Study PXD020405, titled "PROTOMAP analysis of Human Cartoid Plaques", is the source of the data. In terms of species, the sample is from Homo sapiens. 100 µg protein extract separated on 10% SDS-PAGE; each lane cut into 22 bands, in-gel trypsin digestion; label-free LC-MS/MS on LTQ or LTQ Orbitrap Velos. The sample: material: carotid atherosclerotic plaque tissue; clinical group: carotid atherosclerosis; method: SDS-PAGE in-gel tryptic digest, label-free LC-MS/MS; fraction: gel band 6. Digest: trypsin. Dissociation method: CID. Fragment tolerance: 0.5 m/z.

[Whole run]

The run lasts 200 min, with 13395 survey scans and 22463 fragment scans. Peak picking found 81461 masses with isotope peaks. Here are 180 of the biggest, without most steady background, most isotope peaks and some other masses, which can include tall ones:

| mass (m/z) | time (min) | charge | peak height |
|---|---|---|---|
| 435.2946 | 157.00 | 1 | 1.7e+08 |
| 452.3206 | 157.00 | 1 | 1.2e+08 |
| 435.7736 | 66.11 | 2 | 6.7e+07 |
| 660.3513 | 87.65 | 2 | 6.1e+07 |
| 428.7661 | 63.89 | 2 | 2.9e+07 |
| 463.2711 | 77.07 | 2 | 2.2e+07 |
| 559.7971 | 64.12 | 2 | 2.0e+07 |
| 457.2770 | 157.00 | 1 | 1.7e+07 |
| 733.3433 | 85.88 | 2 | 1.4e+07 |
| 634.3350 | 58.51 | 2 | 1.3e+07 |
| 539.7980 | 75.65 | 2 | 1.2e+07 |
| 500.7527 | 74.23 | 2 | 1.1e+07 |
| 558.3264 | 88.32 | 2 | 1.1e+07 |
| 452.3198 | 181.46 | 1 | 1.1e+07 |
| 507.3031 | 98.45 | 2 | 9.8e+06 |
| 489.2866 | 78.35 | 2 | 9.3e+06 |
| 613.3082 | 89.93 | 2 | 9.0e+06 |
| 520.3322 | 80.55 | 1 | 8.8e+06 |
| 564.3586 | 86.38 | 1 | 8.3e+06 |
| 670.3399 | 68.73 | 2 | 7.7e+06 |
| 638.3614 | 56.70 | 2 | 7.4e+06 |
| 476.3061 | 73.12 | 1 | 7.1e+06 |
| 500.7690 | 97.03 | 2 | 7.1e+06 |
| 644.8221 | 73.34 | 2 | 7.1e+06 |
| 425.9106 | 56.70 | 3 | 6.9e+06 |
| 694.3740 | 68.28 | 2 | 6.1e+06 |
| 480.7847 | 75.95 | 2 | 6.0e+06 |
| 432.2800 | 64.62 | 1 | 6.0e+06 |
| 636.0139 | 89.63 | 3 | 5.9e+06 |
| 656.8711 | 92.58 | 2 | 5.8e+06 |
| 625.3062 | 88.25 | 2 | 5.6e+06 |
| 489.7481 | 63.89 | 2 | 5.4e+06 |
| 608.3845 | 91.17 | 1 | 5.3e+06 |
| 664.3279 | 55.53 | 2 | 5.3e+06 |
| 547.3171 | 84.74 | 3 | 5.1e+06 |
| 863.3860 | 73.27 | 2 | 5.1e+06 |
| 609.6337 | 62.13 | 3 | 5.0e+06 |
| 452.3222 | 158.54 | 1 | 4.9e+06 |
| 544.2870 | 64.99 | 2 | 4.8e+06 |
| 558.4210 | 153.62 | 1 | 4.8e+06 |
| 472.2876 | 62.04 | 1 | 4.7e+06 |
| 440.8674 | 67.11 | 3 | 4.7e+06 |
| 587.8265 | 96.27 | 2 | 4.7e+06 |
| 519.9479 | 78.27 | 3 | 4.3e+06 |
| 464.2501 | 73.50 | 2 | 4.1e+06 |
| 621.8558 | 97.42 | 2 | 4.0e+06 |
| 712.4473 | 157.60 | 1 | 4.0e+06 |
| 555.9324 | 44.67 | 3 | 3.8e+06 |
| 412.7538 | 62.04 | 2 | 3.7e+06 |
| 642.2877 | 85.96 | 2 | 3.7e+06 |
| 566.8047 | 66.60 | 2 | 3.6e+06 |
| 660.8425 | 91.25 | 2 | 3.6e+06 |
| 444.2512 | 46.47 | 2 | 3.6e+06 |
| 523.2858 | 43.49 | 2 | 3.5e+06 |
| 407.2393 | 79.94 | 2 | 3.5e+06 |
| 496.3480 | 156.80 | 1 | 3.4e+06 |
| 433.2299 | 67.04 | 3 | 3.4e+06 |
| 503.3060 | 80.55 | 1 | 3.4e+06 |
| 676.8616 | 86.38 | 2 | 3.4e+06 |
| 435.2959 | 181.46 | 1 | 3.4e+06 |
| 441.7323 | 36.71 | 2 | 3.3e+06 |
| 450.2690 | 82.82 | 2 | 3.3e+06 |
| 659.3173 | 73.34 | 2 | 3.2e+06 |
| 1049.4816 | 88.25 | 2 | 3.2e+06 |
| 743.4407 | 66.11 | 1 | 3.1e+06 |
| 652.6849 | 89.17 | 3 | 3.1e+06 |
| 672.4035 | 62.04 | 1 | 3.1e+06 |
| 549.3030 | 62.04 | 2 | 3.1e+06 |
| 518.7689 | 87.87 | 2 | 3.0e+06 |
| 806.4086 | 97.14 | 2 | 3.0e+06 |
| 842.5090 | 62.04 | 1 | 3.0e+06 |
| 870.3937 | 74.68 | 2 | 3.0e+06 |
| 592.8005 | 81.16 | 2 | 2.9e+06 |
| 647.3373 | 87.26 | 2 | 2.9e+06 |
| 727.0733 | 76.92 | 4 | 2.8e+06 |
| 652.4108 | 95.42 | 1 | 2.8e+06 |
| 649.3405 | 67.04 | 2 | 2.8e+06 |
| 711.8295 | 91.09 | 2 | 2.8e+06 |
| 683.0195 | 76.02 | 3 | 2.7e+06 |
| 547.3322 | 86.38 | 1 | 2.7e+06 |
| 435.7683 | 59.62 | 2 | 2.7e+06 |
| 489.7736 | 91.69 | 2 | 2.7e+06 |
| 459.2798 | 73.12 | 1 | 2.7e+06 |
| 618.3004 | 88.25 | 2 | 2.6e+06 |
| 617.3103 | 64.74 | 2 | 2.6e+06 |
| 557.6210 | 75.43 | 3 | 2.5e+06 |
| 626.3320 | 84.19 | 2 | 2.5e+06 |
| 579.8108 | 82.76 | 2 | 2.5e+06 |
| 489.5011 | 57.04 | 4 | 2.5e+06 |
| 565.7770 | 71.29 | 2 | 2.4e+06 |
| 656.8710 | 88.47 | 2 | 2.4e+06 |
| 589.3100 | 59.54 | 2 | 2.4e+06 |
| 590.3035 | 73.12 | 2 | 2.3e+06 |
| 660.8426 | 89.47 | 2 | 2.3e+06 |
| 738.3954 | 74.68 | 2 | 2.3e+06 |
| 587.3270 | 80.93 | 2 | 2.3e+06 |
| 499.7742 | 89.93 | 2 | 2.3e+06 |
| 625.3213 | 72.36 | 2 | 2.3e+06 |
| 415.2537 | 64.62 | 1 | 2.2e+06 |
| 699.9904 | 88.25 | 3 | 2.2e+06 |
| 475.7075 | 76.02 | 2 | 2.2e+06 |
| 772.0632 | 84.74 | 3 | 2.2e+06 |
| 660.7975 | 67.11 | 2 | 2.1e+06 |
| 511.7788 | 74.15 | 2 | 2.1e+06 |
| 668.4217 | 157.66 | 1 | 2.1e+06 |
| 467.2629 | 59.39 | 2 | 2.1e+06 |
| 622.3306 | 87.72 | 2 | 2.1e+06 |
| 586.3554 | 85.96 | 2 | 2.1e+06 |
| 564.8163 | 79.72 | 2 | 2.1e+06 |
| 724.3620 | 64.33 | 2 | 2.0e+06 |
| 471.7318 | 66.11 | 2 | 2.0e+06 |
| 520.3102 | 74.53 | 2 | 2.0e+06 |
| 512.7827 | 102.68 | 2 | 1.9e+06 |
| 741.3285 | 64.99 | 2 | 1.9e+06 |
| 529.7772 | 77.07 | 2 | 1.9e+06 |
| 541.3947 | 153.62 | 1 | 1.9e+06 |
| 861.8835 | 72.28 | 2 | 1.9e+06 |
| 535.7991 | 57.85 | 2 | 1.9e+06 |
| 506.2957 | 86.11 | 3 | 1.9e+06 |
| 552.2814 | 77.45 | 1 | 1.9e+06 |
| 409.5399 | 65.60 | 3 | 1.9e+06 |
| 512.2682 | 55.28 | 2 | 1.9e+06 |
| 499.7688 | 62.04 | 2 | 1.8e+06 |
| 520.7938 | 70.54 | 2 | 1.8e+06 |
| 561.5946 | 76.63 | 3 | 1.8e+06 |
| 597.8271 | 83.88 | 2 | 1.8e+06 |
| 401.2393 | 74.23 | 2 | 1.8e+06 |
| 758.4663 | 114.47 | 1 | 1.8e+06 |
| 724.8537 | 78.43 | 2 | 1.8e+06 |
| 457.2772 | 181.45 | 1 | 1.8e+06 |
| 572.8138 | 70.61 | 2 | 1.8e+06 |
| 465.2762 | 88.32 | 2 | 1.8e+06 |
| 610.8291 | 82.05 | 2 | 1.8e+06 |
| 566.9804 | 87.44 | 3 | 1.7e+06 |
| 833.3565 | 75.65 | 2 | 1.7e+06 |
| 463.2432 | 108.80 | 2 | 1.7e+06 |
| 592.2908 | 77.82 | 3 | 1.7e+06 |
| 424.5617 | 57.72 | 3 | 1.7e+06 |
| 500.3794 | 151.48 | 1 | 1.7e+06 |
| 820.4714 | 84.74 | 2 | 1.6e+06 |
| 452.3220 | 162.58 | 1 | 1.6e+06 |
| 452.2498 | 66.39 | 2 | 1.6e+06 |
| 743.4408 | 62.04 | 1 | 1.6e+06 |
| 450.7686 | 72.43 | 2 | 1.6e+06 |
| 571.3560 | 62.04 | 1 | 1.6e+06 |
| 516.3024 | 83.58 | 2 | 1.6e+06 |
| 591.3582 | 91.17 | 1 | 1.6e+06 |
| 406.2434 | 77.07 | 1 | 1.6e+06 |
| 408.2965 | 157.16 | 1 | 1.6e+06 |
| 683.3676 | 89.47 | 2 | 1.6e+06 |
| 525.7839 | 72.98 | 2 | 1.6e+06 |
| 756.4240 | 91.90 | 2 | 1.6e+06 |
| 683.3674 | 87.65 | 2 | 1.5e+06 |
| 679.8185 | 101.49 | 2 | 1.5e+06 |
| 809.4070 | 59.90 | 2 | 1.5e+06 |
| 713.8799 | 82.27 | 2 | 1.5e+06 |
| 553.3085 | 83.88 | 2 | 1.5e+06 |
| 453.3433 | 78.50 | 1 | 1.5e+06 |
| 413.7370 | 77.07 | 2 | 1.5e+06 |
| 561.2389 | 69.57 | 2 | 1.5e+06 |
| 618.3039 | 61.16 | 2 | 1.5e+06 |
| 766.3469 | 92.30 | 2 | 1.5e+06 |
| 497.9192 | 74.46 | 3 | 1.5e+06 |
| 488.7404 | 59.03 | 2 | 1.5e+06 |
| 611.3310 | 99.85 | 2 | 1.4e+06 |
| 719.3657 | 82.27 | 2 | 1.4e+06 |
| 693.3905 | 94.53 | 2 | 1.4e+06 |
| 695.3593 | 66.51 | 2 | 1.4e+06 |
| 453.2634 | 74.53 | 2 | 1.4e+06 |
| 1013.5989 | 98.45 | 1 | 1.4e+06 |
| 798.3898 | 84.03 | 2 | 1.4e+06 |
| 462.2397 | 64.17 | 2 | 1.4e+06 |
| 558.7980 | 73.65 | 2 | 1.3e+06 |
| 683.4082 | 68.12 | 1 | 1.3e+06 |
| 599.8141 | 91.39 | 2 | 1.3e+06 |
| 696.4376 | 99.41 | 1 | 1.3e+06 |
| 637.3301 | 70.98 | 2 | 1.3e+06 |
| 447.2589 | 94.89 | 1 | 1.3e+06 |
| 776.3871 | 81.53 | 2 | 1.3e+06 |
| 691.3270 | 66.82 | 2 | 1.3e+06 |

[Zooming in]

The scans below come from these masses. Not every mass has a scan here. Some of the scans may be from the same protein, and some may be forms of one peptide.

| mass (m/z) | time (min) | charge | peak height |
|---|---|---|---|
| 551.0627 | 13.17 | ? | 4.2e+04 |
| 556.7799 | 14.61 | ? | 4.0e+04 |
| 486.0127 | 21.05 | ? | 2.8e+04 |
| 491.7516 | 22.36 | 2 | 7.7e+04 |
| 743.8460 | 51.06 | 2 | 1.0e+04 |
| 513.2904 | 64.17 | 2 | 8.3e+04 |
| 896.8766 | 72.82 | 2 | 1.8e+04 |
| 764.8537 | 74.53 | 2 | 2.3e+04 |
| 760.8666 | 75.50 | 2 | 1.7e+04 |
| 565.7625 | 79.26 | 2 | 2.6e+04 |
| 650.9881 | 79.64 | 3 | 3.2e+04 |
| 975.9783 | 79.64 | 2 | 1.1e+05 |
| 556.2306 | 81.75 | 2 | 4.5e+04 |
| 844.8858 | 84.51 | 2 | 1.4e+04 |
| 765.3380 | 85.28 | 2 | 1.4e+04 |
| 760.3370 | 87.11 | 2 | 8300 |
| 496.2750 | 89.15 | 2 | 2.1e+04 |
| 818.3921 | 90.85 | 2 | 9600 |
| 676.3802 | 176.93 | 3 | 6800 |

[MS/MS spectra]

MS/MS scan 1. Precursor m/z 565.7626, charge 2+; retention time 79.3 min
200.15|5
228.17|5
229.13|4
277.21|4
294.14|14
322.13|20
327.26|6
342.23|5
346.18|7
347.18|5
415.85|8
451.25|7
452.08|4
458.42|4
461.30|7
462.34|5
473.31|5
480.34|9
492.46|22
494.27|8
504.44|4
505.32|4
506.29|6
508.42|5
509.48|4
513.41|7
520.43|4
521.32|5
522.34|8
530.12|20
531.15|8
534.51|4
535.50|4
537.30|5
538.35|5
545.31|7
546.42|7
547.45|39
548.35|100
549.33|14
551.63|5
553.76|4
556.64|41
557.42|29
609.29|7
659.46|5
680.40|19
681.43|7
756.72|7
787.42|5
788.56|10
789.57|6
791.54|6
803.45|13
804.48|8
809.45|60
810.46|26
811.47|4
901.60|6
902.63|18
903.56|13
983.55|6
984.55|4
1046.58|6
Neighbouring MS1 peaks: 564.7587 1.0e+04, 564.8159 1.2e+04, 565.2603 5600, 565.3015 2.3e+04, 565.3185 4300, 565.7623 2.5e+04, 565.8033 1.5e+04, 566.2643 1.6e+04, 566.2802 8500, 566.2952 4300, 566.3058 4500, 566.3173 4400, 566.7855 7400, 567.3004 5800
Match: FC[Propionamide]EAEFSVK, 0.90
Peak assignments: {"480.34": "y4+", "609.29": "y5+", "680.40": "y6+", "809.45": "y7+", "983.55": "y8+", "492.46": "y8++", "322.13": "b2+", "451.25": "b3+", "522.34": "b4+", "228.17": "y2-H2O+", "294.14": "a2+", "494.27": "a4+", "556.64": "precursor-H2O++", "681.43": "y6+ isotope", "810.46": "y7+ isotope"}

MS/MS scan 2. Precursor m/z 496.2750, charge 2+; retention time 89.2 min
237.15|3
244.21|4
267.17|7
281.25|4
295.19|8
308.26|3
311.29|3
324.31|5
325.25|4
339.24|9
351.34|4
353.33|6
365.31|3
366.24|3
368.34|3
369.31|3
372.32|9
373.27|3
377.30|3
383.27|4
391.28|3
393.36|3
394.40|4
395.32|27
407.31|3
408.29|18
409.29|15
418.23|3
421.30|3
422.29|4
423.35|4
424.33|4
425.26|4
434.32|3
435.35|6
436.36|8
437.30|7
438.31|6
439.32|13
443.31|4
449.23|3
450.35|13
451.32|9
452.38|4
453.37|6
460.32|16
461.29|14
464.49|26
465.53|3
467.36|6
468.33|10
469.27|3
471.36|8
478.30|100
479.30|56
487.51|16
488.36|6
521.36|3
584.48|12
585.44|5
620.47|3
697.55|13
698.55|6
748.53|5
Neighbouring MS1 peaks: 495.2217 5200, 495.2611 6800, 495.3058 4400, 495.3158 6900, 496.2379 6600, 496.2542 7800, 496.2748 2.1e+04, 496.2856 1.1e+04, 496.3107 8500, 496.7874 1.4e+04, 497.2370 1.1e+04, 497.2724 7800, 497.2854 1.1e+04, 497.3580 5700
Match: HVGGLQQPR, 0.65
Peak assignments: {"237.15": "b2+", "464.49": "b5+", "487.51": "precursor-H2O++", "465.53": "b5+ isotope"}

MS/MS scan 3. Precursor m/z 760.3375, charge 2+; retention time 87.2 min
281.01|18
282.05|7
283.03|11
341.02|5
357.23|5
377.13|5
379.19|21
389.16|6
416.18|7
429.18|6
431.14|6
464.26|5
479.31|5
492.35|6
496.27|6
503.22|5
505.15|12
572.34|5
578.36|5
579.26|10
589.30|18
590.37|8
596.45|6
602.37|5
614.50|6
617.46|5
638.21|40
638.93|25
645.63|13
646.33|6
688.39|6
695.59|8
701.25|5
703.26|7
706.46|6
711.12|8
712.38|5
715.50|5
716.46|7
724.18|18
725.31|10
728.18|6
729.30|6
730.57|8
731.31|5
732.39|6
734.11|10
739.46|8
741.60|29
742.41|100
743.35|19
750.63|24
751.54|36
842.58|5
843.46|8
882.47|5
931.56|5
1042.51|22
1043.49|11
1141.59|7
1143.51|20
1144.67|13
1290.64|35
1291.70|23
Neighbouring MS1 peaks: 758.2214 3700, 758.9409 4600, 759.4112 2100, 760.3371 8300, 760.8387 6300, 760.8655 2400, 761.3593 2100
Match: TQFTC[Carbamidomethyl]E[Methyl]C[Carbamidomethyl]SIGFR, 0.90
Peak assignments: {"379.19": "y3+", "492.35": "y4+", "579.26": "y5+", "739.46": "y6+", "882.47": "y7+", "1042.51": "y8+", "1143.51": "y9+", "572.34": "y9++", "1290.64": "y10+", "377.13": "b3+", "638.21": "b5+", "1141.59": "b9+", "751.54": "precursor-H2O++", "1043.49": "y8+ isotope", "1144.67": "y9+ isotope", "1291.70": "y10+ isotope"}

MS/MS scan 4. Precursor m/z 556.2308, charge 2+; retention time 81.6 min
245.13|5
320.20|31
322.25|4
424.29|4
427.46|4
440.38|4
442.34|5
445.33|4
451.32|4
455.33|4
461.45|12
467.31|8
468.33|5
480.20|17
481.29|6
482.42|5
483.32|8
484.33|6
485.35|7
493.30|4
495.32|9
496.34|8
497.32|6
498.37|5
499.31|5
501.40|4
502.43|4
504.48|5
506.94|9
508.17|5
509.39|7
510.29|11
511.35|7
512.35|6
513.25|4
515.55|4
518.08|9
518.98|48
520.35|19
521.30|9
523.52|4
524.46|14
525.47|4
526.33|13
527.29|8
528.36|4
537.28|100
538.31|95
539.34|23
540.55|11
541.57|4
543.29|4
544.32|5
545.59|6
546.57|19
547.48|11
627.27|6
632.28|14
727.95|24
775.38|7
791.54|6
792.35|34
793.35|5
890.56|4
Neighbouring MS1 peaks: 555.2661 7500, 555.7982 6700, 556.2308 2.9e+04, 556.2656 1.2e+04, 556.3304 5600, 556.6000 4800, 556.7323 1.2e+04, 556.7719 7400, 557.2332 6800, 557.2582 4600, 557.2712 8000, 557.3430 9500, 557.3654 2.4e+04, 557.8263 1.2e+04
Match: VGVNDFC[Carbamidomethyl]PM[Oxidation]G, 0.65
Peak assignments: {"320.20": "y3+", "480.20": "y4+", "627.27": "y5+", "485.35": "b5+", "632.28": "b6+", "792.35": "b7+", "467.31": "b5-H2O+", "775.38": "b7-NH3+", "481.29": "y4+ isotope", "793.35": "b7+ isotope"}

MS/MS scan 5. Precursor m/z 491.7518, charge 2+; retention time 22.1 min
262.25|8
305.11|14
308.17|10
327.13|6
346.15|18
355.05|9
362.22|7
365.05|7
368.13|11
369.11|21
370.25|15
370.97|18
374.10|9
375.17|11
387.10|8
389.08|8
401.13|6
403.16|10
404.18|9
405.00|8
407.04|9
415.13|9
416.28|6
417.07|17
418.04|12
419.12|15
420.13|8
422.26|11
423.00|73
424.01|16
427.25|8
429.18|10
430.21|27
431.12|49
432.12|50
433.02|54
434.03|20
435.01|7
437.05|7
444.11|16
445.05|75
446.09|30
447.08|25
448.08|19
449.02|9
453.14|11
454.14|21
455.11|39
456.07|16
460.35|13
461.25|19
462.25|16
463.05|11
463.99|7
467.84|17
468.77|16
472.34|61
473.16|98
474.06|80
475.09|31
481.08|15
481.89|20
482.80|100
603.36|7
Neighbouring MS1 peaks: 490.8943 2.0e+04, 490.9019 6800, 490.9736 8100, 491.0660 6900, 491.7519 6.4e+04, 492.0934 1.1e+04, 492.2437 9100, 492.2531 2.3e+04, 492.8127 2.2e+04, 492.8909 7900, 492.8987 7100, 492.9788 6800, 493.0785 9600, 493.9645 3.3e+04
Match: no peptide assigned

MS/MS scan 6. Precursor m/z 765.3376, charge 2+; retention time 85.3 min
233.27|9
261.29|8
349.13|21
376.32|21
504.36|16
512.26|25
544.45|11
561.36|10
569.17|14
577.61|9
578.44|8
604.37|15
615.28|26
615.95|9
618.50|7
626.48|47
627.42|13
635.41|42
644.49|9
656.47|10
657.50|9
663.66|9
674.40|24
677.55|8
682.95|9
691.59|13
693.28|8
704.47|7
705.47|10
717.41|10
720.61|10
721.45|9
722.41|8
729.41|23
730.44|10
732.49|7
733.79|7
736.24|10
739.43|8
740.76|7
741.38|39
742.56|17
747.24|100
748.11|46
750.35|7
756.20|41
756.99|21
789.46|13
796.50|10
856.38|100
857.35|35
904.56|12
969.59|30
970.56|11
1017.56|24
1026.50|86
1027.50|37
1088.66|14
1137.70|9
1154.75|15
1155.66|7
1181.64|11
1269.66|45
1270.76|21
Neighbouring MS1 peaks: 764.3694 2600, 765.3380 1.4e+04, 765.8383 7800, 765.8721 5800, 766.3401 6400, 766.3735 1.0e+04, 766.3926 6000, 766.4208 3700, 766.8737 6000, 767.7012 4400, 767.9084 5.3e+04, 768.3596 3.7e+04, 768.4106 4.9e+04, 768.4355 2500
Match: FLDQGLDDNYC[Propionamide]R, 0.75
Peak assignments: {"349.13": "y2+", "512.26": "y3+", "626.48": "y4+", "741.38": "y5+", "856.38": "y6+", "969.59": "y7+", "1026.50": "y8+", "1154.75": "y9+", "1269.66": "y10+", "635.41": "y10++", "261.29": "b2+", "376.32": "b3+", "504.36": "b4+", "561.36": "b5+", "674.40": "b6+", "789.46": "b7+", "904.56": "b8+", "1181.64": "b10+", "544.45": "b5-NH3+", "656.47": "b6-H2O+", "233.27": "a2+", "756.20": "precursor-H2O++", "627.42": "y4+ isotope", "742.56": "y5+ isotope", "857.35": "y6+ isotope", "970.56": "y7+ isotope", "1027.50": "y8+ isotope", "1155.66": "y9+ isotope", "1270.76": "y10+ isotope"}

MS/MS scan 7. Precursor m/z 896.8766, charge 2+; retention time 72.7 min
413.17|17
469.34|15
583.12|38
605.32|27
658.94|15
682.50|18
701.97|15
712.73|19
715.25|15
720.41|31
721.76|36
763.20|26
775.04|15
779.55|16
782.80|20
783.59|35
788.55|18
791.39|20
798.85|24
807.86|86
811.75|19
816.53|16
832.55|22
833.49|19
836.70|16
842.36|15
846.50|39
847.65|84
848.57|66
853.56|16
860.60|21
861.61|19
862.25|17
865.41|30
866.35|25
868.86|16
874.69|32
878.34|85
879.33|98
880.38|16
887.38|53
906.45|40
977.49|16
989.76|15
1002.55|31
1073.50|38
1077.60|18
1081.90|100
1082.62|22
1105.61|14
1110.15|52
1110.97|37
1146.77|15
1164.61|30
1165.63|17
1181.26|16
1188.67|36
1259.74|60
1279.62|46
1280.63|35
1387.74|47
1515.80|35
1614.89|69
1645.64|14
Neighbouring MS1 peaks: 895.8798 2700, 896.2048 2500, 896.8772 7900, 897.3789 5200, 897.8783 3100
Match: VLC[Carbamidomethyl]GEEQADADAGAQVC[Carbamidomethyl], 0.99
Peak assignments: {"605.32": "y6+", "720.41": "y7+", "791.39": "y8+", "906.45": "y9+", "977.49": "y10+", "1105.61": "y11+", "816.53": "b7+", "1002.55": "b9+", "1073.50": "b10+", "1188.67": "b11+", "1259.74": "b12+", "1387.74": "b14+", "1515.80": "b15+", "1614.89": "b16+", "788.55": "a7+"}

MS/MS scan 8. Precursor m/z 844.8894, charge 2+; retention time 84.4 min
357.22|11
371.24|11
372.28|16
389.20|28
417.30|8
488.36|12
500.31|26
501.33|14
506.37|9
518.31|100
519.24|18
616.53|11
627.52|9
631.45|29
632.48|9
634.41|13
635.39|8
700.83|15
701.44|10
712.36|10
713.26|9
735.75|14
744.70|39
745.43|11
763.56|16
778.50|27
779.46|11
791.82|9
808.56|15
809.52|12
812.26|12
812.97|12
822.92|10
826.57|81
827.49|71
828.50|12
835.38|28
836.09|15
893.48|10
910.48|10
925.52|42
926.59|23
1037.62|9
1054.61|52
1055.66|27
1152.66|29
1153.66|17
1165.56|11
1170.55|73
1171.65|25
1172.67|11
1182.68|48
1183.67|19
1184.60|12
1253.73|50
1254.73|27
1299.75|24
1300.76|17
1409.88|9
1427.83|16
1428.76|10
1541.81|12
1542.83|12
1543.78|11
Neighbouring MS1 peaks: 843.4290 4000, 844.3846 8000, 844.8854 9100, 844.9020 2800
Match: AESFAQEM[Oxidation]FIEQNK selected as M+1, 0.99
Peak assignments: {"389.20": "y3+", "518.31": "y4+", "631.45": "y5+", "778.50": "y6+", "925.52": "y7+", "1054.61": "y8+", "1182.68": "y9+", "1253.73": "y10+", "627.52": "y10++", "744.70": "y12++", "506.37": "b5+", "634.41": "b6+", "763.56": "b7+", "910.48": "b8+", "1170.55": "b10+", "1299.75": "b11+", "1427.83": "b12+", "1541.81": "b13+", "371.24": "y3-H2O+", "372.28": "y3-NH3+", "500.31": "y4-H2O+", "417.30": "b4-H2O+", "488.36": "b5-H2O+", "745.43": "b7-H2O+", "893.48": "b8-NH3+", "1152.66": "b10-H2O+", "835.38": "precursor-H2O++", "519.24": "y4+ isotope", "632.48": "y5+ isotope", "779.46": "y6+ isotope", "926.59": "y7+ isotope", "1055.66": "y8+ isotope", "1153.66": "b10-H2O+ isotope", "1171.65": "b10+ isotope", "1183.67": "y9+ isotope", "1254.73": "y10+ isotope", "1300.76": "b11+ isotope", "1428.76": "b12+ isotope", "1542.83": "b13+ isotope"}

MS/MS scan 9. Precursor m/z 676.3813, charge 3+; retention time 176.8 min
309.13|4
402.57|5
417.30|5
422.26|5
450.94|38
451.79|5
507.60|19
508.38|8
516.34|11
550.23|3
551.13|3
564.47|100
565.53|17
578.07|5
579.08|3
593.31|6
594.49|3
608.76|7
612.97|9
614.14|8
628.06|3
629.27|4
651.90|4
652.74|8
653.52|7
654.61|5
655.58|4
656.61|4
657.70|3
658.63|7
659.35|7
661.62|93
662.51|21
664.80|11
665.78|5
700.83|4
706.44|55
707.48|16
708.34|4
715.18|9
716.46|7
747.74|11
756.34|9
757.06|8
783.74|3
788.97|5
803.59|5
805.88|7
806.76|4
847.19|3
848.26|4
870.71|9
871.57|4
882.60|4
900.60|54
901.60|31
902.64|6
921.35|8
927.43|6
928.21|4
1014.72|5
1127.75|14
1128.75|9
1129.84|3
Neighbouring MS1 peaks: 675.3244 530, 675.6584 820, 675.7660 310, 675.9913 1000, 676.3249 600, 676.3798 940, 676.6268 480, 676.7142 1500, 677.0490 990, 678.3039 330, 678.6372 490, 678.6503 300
Match: NHLVEIPPNLPSSLVELR, 0.99
Peak assignments: {"417.30": "y3+", "516.34": "y4+", "716.46": "y6+", "507.60": "y9++", "661.62": "y12++", "593.31": "b5+", "706.44": "b6+", "1014.72": "b9+", "656.61": "b12++", "756.34": "b14++", "870.71": "b16++", "747.74": "b14-H2O++", "450.94": "b8++ or y8++", "564.47": "y10++ or b10++", "612.97": "y11++ or b11++", "900.60": "y8+ or b8+", "1127.75": "y10+ or b10+", "594.49": "b5+ isotope", "707.48": "b6+ isotope"}

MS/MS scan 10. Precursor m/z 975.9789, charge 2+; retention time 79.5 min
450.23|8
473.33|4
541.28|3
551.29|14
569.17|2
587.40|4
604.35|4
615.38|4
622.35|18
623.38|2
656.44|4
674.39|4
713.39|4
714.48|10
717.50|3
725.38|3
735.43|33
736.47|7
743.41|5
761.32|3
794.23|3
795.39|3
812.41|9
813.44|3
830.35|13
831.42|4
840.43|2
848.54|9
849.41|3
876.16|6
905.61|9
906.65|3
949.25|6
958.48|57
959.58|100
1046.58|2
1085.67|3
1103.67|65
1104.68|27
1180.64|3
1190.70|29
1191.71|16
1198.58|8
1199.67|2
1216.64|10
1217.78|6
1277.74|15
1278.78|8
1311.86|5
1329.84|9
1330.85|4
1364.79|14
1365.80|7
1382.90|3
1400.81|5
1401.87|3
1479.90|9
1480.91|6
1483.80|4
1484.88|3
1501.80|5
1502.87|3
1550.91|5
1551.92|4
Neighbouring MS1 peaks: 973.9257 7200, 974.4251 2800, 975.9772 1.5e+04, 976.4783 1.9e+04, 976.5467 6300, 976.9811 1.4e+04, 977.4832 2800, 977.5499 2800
Match: VTAEADSSSPTGILATSESK, 0.99
Peak assignments: {"450.23": "y4+", "551.29": "y5+", "622.35": "y6+", "735.43": "y7+", "848.54": "y8+", "905.61": "y9+", "1103.67": "y11+", "1190.70": "y12+", "1277.74": "y13+", "1364.79": "y14+", "1479.90": "y15+", "1550.91": "y16+", "840.43": "y17++", "876.16": "y18++", "587.40": "b6+", "674.39": "b7+", "761.32": "b8+", "1046.58": "b11+", "1216.64": "b13+", "1329.84": "b14+", "1400.81": "b15+", "1501.80": "b16+", "604.35": "y6-H2O+", "717.50": "y7-H2O+", "656.44": "b7-H2O+", "743.41": "b8-H2O+", "830.35": "b9-H2O+", "1198.58": "b13-H2O+", "1311.86": "b14-H2O+", "1382.90": "b15-H2O+", "1483.80": "b16-H2O+", "623.38": "y6+ isotope", "736.47": "y7+ isotope", "831.42": "b9-H2O+ isotope", "849.41": "y8+ isotope", "906.65": "y9+ isotope", "1104.68": "y11+ isotope", "1191.71": "y12+ isotope", "1199.67": "b13-H2O+ isotope", "1217.78": "b13+ isotope", "1278.78": "y13+ isotope", "1330.85": "b14+ isotope", "1365.80": "y14+ isotope", "1401.87": "b15+ isotope", "1480.91": "y15+ isotope", "1484.88": "b16-H2O+ isotope", "1502.87": "b16+ isotope", "1551.92": "y16+ isotope"}

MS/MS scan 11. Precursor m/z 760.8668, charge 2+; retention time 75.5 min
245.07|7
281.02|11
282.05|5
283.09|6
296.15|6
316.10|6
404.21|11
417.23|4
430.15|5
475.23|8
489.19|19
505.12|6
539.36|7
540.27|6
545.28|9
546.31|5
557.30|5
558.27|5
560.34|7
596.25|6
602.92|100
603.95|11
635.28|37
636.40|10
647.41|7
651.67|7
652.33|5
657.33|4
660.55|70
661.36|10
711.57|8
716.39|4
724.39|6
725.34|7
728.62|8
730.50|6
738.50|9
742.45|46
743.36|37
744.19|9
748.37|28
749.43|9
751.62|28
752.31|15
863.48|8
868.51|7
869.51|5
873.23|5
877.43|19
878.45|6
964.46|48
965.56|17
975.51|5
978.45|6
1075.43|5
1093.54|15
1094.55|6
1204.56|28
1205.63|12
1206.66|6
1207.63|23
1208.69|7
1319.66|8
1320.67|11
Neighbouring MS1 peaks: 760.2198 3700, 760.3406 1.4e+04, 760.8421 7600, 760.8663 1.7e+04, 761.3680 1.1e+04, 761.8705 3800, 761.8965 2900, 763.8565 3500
Match: VTLNESEIC[Carbamidomethyl]AGAEK, 0.99
Peak assignments: {"404.21": "y4+", "475.23": "y5+", "635.28": "y6+", "748.37": "y7+", "877.43": "y8+", "964.46": "y9+", "1093.54": "y10+", "1207.63": "y11+", "1320.67": "y12+", "660.55": "y12++", "711.57": "y13++", "557.30": "b5+", "730.50": "y7-H2O+", "1075.43": "y10-H2O+", "296.15": "b3-H2O+", "539.36": "b5-H2O+", "868.51": "b8-H2O+", "636.40": "y6+ isotope", "749.43": "y7+ isotope", "878.45": "y8+ isotope", "965.56": "y9+ isotope", "1094.55": "y10+ isotope", "1208.69": "y11+ isotope"}

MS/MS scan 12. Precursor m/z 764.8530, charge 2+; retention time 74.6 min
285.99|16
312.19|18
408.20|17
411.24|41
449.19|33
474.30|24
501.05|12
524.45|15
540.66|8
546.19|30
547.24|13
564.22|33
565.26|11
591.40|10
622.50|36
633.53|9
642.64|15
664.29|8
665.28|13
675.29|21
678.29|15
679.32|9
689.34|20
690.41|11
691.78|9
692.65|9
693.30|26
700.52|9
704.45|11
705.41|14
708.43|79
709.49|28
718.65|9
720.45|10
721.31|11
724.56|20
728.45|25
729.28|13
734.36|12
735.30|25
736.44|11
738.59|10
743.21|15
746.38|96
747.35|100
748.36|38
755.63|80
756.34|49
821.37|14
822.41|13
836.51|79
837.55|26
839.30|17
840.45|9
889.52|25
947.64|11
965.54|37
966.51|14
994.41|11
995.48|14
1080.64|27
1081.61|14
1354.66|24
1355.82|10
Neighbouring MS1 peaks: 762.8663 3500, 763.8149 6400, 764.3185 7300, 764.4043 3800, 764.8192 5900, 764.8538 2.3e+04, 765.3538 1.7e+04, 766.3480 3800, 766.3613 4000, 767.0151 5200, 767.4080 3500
Match: M[Oxidation]M[Oxidation]IRELMDAQMK, 0.45
Peak assignments: {"836.51": "y7+", "965.54": "y8+", "408.20": "b3+", "564.22": "b4+", "693.30": "b5+", "705.41": "y6-H2O+", "546.19": "b4-H2O+", "675.29": "b5-H2O+", "665.28": "a5+", "755.63": "precursor-H2O++", "565.26": "b4+ isotope", "837.55": "y7+ isotope", "966.51": "y8+ isotope"}

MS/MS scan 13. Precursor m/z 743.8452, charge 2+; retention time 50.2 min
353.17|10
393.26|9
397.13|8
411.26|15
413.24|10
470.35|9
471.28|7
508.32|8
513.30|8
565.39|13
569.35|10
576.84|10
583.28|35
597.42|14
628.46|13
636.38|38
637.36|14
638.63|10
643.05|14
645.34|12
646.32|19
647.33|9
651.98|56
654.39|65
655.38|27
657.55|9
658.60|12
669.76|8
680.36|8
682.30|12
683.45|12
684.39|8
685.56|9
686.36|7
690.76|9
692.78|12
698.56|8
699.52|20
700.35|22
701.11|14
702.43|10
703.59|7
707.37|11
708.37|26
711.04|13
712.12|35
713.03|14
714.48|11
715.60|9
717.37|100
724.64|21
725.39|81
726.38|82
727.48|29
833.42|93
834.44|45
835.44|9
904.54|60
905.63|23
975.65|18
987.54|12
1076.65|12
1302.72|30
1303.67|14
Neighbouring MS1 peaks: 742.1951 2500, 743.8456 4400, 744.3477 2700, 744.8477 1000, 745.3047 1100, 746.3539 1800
Match: SPPETAAPVEDM[Oxidation]AR, 0.99
Peak assignments: {"508.32": "y4+", "637.36": "y5+", "833.42": "y7+", "904.54": "y8+", "975.65": "y9+", "1302.72": "y12+", "651.98": "y12++", "411.26": "b4+", "583.28": "b6+", "654.39": "b7+", "565.39": "b6-H2O+", "636.38": "b7-H2O+", "393.26": "y3+ or b4-H2O+", "1076.65": "y10+ or b11-H2O+", "655.38": "b7+ isotope", "834.44": "y7+ isotope", "905.63": "y8+ isotope", "1303.67": "y12+ isotope"}

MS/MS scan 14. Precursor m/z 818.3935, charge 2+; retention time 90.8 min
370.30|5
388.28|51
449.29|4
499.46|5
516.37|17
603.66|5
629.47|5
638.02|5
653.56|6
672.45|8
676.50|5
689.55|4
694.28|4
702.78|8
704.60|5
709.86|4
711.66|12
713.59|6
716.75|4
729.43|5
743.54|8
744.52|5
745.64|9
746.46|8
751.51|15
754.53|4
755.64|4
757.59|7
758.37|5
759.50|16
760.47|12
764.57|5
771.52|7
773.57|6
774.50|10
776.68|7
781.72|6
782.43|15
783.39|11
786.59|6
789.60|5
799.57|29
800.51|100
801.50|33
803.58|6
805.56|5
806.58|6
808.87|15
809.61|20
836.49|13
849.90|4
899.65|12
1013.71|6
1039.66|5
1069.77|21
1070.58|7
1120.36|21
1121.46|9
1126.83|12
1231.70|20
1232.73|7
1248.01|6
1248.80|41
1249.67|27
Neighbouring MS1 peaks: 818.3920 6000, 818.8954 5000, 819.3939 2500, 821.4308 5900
Match: DVFSC[Propionamide]NVGNLQPGSK, 0.85
Peak assignments: {"388.28": "y4+", "516.37": "y5+", "629.47": "y6+", "743.54": "y7+", "800.51": "y8+", "899.65": "y9+", "1013.71": "y10+", "638.02": "y12++", "711.66": "y13++", "449.29": "b4+", "836.49": "b7+", "1248.80": "b11+", "370.30": "y4-H2O+", "782.43": "y8-H2O+", "1231.70": "b11-NH3+", "809.61": "precursor-H2O++", "801.50": "y8+ isotope", "1232.73": "b11-NH3+ isotope", "1249.67": "b11+ isotope"}

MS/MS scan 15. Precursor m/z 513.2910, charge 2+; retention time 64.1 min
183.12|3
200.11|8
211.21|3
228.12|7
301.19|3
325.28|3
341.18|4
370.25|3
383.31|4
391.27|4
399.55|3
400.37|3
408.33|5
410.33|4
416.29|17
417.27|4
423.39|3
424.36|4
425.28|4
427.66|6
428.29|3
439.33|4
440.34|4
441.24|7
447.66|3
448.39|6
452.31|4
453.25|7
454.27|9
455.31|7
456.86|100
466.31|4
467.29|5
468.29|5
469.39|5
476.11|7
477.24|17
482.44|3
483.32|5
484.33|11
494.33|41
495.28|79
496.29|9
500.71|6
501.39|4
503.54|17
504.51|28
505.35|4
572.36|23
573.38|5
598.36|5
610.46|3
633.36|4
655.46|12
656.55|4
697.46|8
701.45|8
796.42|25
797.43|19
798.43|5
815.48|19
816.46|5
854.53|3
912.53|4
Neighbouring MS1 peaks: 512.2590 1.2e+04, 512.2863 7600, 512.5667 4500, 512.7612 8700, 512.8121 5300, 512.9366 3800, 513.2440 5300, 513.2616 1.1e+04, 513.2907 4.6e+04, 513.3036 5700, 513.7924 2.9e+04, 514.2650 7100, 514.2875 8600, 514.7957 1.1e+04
Match: unassigned

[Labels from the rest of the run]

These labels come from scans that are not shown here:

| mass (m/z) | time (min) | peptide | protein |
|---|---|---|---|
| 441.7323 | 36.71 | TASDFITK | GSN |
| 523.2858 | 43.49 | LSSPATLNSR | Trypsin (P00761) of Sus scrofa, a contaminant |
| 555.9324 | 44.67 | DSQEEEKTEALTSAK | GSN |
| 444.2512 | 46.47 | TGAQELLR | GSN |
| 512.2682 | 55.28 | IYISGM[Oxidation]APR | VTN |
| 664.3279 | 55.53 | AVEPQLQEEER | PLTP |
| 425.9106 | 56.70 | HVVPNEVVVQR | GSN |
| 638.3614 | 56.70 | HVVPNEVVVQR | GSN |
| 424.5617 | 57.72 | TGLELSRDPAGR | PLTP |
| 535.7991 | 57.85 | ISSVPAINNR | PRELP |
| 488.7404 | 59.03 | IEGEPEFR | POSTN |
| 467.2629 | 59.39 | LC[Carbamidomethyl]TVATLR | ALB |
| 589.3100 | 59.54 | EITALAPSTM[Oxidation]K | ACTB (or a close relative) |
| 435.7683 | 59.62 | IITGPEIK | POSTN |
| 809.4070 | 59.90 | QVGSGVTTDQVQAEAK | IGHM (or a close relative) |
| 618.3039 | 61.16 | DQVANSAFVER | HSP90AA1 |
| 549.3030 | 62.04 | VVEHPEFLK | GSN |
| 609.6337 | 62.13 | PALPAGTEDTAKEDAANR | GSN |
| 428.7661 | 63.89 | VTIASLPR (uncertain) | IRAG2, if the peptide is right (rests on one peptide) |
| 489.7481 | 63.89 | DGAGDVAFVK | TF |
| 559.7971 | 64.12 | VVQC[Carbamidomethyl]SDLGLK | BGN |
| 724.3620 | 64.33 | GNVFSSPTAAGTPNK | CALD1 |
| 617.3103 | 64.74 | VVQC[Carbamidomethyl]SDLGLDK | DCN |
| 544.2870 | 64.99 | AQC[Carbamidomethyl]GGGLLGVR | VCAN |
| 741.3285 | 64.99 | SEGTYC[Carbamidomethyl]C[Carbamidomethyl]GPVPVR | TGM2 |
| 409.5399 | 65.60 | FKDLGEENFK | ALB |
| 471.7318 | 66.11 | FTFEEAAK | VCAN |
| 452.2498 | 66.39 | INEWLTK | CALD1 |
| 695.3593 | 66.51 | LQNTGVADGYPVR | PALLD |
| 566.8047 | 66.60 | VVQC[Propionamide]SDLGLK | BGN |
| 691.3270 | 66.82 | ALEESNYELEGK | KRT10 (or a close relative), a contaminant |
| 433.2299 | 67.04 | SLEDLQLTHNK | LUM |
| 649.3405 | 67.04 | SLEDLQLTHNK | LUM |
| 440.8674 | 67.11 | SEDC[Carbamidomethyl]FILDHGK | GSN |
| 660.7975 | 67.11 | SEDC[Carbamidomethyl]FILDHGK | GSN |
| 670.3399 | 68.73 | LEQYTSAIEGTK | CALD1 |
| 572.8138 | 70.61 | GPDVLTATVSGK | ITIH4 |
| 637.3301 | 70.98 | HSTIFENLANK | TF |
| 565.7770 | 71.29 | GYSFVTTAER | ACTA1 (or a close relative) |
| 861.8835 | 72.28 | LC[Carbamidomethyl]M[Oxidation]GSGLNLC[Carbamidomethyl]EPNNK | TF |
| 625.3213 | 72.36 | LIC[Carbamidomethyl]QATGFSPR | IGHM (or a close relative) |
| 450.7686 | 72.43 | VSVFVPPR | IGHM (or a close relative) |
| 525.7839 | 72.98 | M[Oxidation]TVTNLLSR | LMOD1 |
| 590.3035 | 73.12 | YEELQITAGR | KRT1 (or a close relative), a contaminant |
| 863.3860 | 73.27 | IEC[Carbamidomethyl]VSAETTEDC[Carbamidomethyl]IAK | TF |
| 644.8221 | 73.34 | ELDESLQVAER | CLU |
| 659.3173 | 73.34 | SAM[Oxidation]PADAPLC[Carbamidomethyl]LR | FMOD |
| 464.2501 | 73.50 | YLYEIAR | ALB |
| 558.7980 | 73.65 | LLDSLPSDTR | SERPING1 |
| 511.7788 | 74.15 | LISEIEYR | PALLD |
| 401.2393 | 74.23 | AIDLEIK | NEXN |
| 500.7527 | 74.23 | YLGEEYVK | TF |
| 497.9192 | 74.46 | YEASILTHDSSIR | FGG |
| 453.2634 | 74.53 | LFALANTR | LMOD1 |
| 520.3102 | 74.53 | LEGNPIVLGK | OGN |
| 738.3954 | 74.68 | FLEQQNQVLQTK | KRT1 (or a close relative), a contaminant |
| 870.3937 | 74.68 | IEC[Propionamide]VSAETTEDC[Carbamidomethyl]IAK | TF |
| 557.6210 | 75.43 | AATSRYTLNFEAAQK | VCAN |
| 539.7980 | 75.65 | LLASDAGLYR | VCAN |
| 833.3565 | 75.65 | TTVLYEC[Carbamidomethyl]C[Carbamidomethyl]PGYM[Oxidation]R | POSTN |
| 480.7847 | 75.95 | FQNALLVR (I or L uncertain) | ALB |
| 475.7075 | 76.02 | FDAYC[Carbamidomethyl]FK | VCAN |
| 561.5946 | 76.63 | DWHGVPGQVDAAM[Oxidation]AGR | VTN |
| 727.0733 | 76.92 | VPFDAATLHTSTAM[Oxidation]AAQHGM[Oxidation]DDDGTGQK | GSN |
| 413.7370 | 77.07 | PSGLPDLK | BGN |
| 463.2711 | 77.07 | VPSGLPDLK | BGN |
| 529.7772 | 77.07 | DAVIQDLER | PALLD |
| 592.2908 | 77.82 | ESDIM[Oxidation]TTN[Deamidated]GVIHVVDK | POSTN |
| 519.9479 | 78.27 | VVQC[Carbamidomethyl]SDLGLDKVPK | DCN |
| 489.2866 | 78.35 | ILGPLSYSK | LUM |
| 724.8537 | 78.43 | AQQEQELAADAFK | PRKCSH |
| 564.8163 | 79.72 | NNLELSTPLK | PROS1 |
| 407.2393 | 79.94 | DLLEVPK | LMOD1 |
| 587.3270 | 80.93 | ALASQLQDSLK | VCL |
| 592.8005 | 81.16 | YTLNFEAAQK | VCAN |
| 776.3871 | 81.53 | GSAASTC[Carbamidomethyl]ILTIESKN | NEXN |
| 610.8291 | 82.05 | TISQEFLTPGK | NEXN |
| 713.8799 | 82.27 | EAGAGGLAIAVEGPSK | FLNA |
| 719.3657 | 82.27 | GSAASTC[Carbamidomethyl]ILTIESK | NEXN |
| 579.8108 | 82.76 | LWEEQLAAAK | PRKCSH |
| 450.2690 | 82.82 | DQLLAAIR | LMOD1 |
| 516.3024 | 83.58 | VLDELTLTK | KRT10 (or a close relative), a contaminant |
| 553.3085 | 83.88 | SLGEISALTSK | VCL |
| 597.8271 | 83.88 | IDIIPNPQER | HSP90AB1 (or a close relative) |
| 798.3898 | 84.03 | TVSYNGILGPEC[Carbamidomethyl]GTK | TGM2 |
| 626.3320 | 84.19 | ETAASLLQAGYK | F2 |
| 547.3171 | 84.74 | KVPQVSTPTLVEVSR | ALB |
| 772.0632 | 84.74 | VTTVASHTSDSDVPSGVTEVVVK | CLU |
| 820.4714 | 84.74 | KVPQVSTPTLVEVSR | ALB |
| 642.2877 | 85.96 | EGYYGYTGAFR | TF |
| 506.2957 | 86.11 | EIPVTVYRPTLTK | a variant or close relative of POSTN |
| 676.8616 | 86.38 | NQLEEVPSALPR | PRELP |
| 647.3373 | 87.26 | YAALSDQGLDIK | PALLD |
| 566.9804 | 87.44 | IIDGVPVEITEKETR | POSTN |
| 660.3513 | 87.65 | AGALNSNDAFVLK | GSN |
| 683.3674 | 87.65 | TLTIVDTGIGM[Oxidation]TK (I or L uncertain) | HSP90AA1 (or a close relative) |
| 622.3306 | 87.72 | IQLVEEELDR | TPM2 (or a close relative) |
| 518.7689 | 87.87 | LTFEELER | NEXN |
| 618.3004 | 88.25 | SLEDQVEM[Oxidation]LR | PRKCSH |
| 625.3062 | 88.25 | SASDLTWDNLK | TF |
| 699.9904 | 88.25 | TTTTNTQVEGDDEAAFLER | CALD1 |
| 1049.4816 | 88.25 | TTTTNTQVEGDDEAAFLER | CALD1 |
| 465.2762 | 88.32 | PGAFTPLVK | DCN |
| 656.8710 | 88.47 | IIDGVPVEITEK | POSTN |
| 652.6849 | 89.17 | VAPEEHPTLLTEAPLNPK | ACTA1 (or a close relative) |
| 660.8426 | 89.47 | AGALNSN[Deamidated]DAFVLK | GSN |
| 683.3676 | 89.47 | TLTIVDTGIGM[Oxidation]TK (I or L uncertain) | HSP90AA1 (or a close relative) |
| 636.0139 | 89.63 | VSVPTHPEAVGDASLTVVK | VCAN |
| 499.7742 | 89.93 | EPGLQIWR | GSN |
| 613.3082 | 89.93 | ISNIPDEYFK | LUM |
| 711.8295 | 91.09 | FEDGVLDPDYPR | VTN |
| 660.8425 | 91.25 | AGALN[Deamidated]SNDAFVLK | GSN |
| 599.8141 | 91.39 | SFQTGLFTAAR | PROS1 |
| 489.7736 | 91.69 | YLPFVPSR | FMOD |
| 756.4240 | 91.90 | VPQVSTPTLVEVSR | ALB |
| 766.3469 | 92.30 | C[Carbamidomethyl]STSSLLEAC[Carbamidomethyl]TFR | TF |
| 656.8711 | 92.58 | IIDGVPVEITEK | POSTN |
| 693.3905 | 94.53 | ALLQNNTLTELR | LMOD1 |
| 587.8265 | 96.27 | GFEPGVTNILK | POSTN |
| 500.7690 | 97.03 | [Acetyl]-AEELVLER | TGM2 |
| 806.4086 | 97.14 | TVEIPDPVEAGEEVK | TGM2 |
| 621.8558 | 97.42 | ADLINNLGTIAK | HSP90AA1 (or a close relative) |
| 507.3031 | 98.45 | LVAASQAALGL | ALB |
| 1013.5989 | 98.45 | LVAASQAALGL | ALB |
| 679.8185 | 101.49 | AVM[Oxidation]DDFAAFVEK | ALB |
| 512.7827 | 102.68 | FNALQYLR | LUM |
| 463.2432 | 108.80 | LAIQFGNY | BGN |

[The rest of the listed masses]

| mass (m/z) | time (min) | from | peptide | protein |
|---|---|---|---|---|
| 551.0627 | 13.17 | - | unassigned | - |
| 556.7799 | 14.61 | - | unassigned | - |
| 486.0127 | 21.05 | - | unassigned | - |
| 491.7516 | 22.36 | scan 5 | unassigned | - |
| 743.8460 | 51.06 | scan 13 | SPPETAAPVEDM[Oxidation]AR | BARGIN (or a close relative) |
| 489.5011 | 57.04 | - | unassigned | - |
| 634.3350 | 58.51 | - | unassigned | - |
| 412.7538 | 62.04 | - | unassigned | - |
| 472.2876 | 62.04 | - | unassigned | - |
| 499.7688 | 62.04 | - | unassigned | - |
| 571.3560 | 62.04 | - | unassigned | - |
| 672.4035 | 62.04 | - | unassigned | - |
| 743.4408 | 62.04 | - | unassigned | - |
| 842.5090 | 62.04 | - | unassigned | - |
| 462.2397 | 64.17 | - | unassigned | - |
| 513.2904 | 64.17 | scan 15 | unassigned | - |
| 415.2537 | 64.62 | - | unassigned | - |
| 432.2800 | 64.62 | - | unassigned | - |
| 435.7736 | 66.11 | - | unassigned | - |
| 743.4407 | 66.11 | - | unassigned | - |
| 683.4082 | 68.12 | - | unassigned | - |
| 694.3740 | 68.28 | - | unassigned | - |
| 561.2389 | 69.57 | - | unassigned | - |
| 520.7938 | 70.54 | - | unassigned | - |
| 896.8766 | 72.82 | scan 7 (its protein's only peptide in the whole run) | VLC[Carbamidomethyl]GEEQADADAGAQVC[Carbamidomethyl] | CD34 (rests on one peptide) |
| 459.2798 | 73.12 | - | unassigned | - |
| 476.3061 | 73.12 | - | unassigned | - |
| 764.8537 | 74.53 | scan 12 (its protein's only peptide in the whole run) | M[Oxidation]M[Oxidation]IRELMDAQMK (only a guess) | NR1I2, if the peptide is right (rests on one peptide) |
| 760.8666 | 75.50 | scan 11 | VTLNESEIC[Carbamidomethyl]AGAEK | HGF |
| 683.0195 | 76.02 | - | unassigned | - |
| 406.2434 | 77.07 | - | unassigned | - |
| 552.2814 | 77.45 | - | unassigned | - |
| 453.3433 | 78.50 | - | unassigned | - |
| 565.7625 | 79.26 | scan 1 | FC[Propionamide]EAEFSVK | ECM1 |
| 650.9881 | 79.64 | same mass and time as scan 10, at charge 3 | VTAEADSSSPTGILATSESK | SHTN1 |
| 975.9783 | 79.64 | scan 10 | VTAEADSSSPTGILATSESK | SHTN1 |
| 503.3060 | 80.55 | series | likely a PEG-type polymer or detergent, one of a series with steps of C2H4O | - |
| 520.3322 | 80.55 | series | likely a PEG-type polymer or detergent, one of a series with steps of C2H4O | - |
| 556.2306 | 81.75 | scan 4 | VGVNDFC[Carbamidomethyl]PM[Oxidation]G (uncertain) | BGN, if the peptide is right |
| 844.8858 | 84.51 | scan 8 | AESFAQEM[Oxidation]FIEQNK selected as M+1 | SHTN1 |
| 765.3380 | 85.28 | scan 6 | FLDQGLDDNYC[Propionamide]R (uncertain) | MST1 (or a close relative), if the peptide is right |
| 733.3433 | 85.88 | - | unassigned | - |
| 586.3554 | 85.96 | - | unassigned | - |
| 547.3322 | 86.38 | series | likely a PEG-type polymer or detergent, one of a series with steps of C2H4O | - |
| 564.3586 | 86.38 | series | likely a PEG-type polymer or detergent, one of a series with steps of C2H4O | - |
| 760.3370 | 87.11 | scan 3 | TQFTC[Carbamidomethyl]E[Methyl]C[Carbamidomethyl]SIGFR | NID1 |
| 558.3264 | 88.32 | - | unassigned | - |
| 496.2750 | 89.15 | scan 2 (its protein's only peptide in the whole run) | HVGGLQQPR (uncertain) | KIF26B, if the peptide is right (rests on one peptide) |
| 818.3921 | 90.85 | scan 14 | DVFSC[Propionamide]NVGNLQPGSK | VWA5A |
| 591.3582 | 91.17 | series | likely a PEG-type polymer or detergent, one of a series with steps of C2H4O | - |
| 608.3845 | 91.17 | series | likely a PEG-type polymer or detergent, one of a series with steps of C2H4O | - |
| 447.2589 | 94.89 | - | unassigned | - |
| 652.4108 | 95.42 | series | likely a PEG-type polymer or detergent, one of a series with steps of C2H4O | - |
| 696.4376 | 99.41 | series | likely a PEG-type polymer or detergent, one of a series with steps of C2H4O | - |
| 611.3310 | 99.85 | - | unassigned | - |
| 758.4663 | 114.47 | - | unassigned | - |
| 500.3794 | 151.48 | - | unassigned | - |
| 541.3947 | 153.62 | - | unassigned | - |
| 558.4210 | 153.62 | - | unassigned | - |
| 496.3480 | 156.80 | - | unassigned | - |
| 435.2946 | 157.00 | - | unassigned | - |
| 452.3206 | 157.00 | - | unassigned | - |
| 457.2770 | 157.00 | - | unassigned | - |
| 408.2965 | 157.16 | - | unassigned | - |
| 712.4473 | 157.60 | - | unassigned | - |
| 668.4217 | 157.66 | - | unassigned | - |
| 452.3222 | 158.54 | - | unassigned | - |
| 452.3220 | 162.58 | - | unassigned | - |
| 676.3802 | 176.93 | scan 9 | NHLVEIPPNLPSSLVELR | BGN |
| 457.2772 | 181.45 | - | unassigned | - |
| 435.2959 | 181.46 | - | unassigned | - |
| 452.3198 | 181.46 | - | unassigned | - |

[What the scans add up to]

- Scans 8 and 10: 2 peptides of Shootin-1 (SHTN1, A0MZ66). These scans cover residues 231-244 and 486-505 of its 631 residues.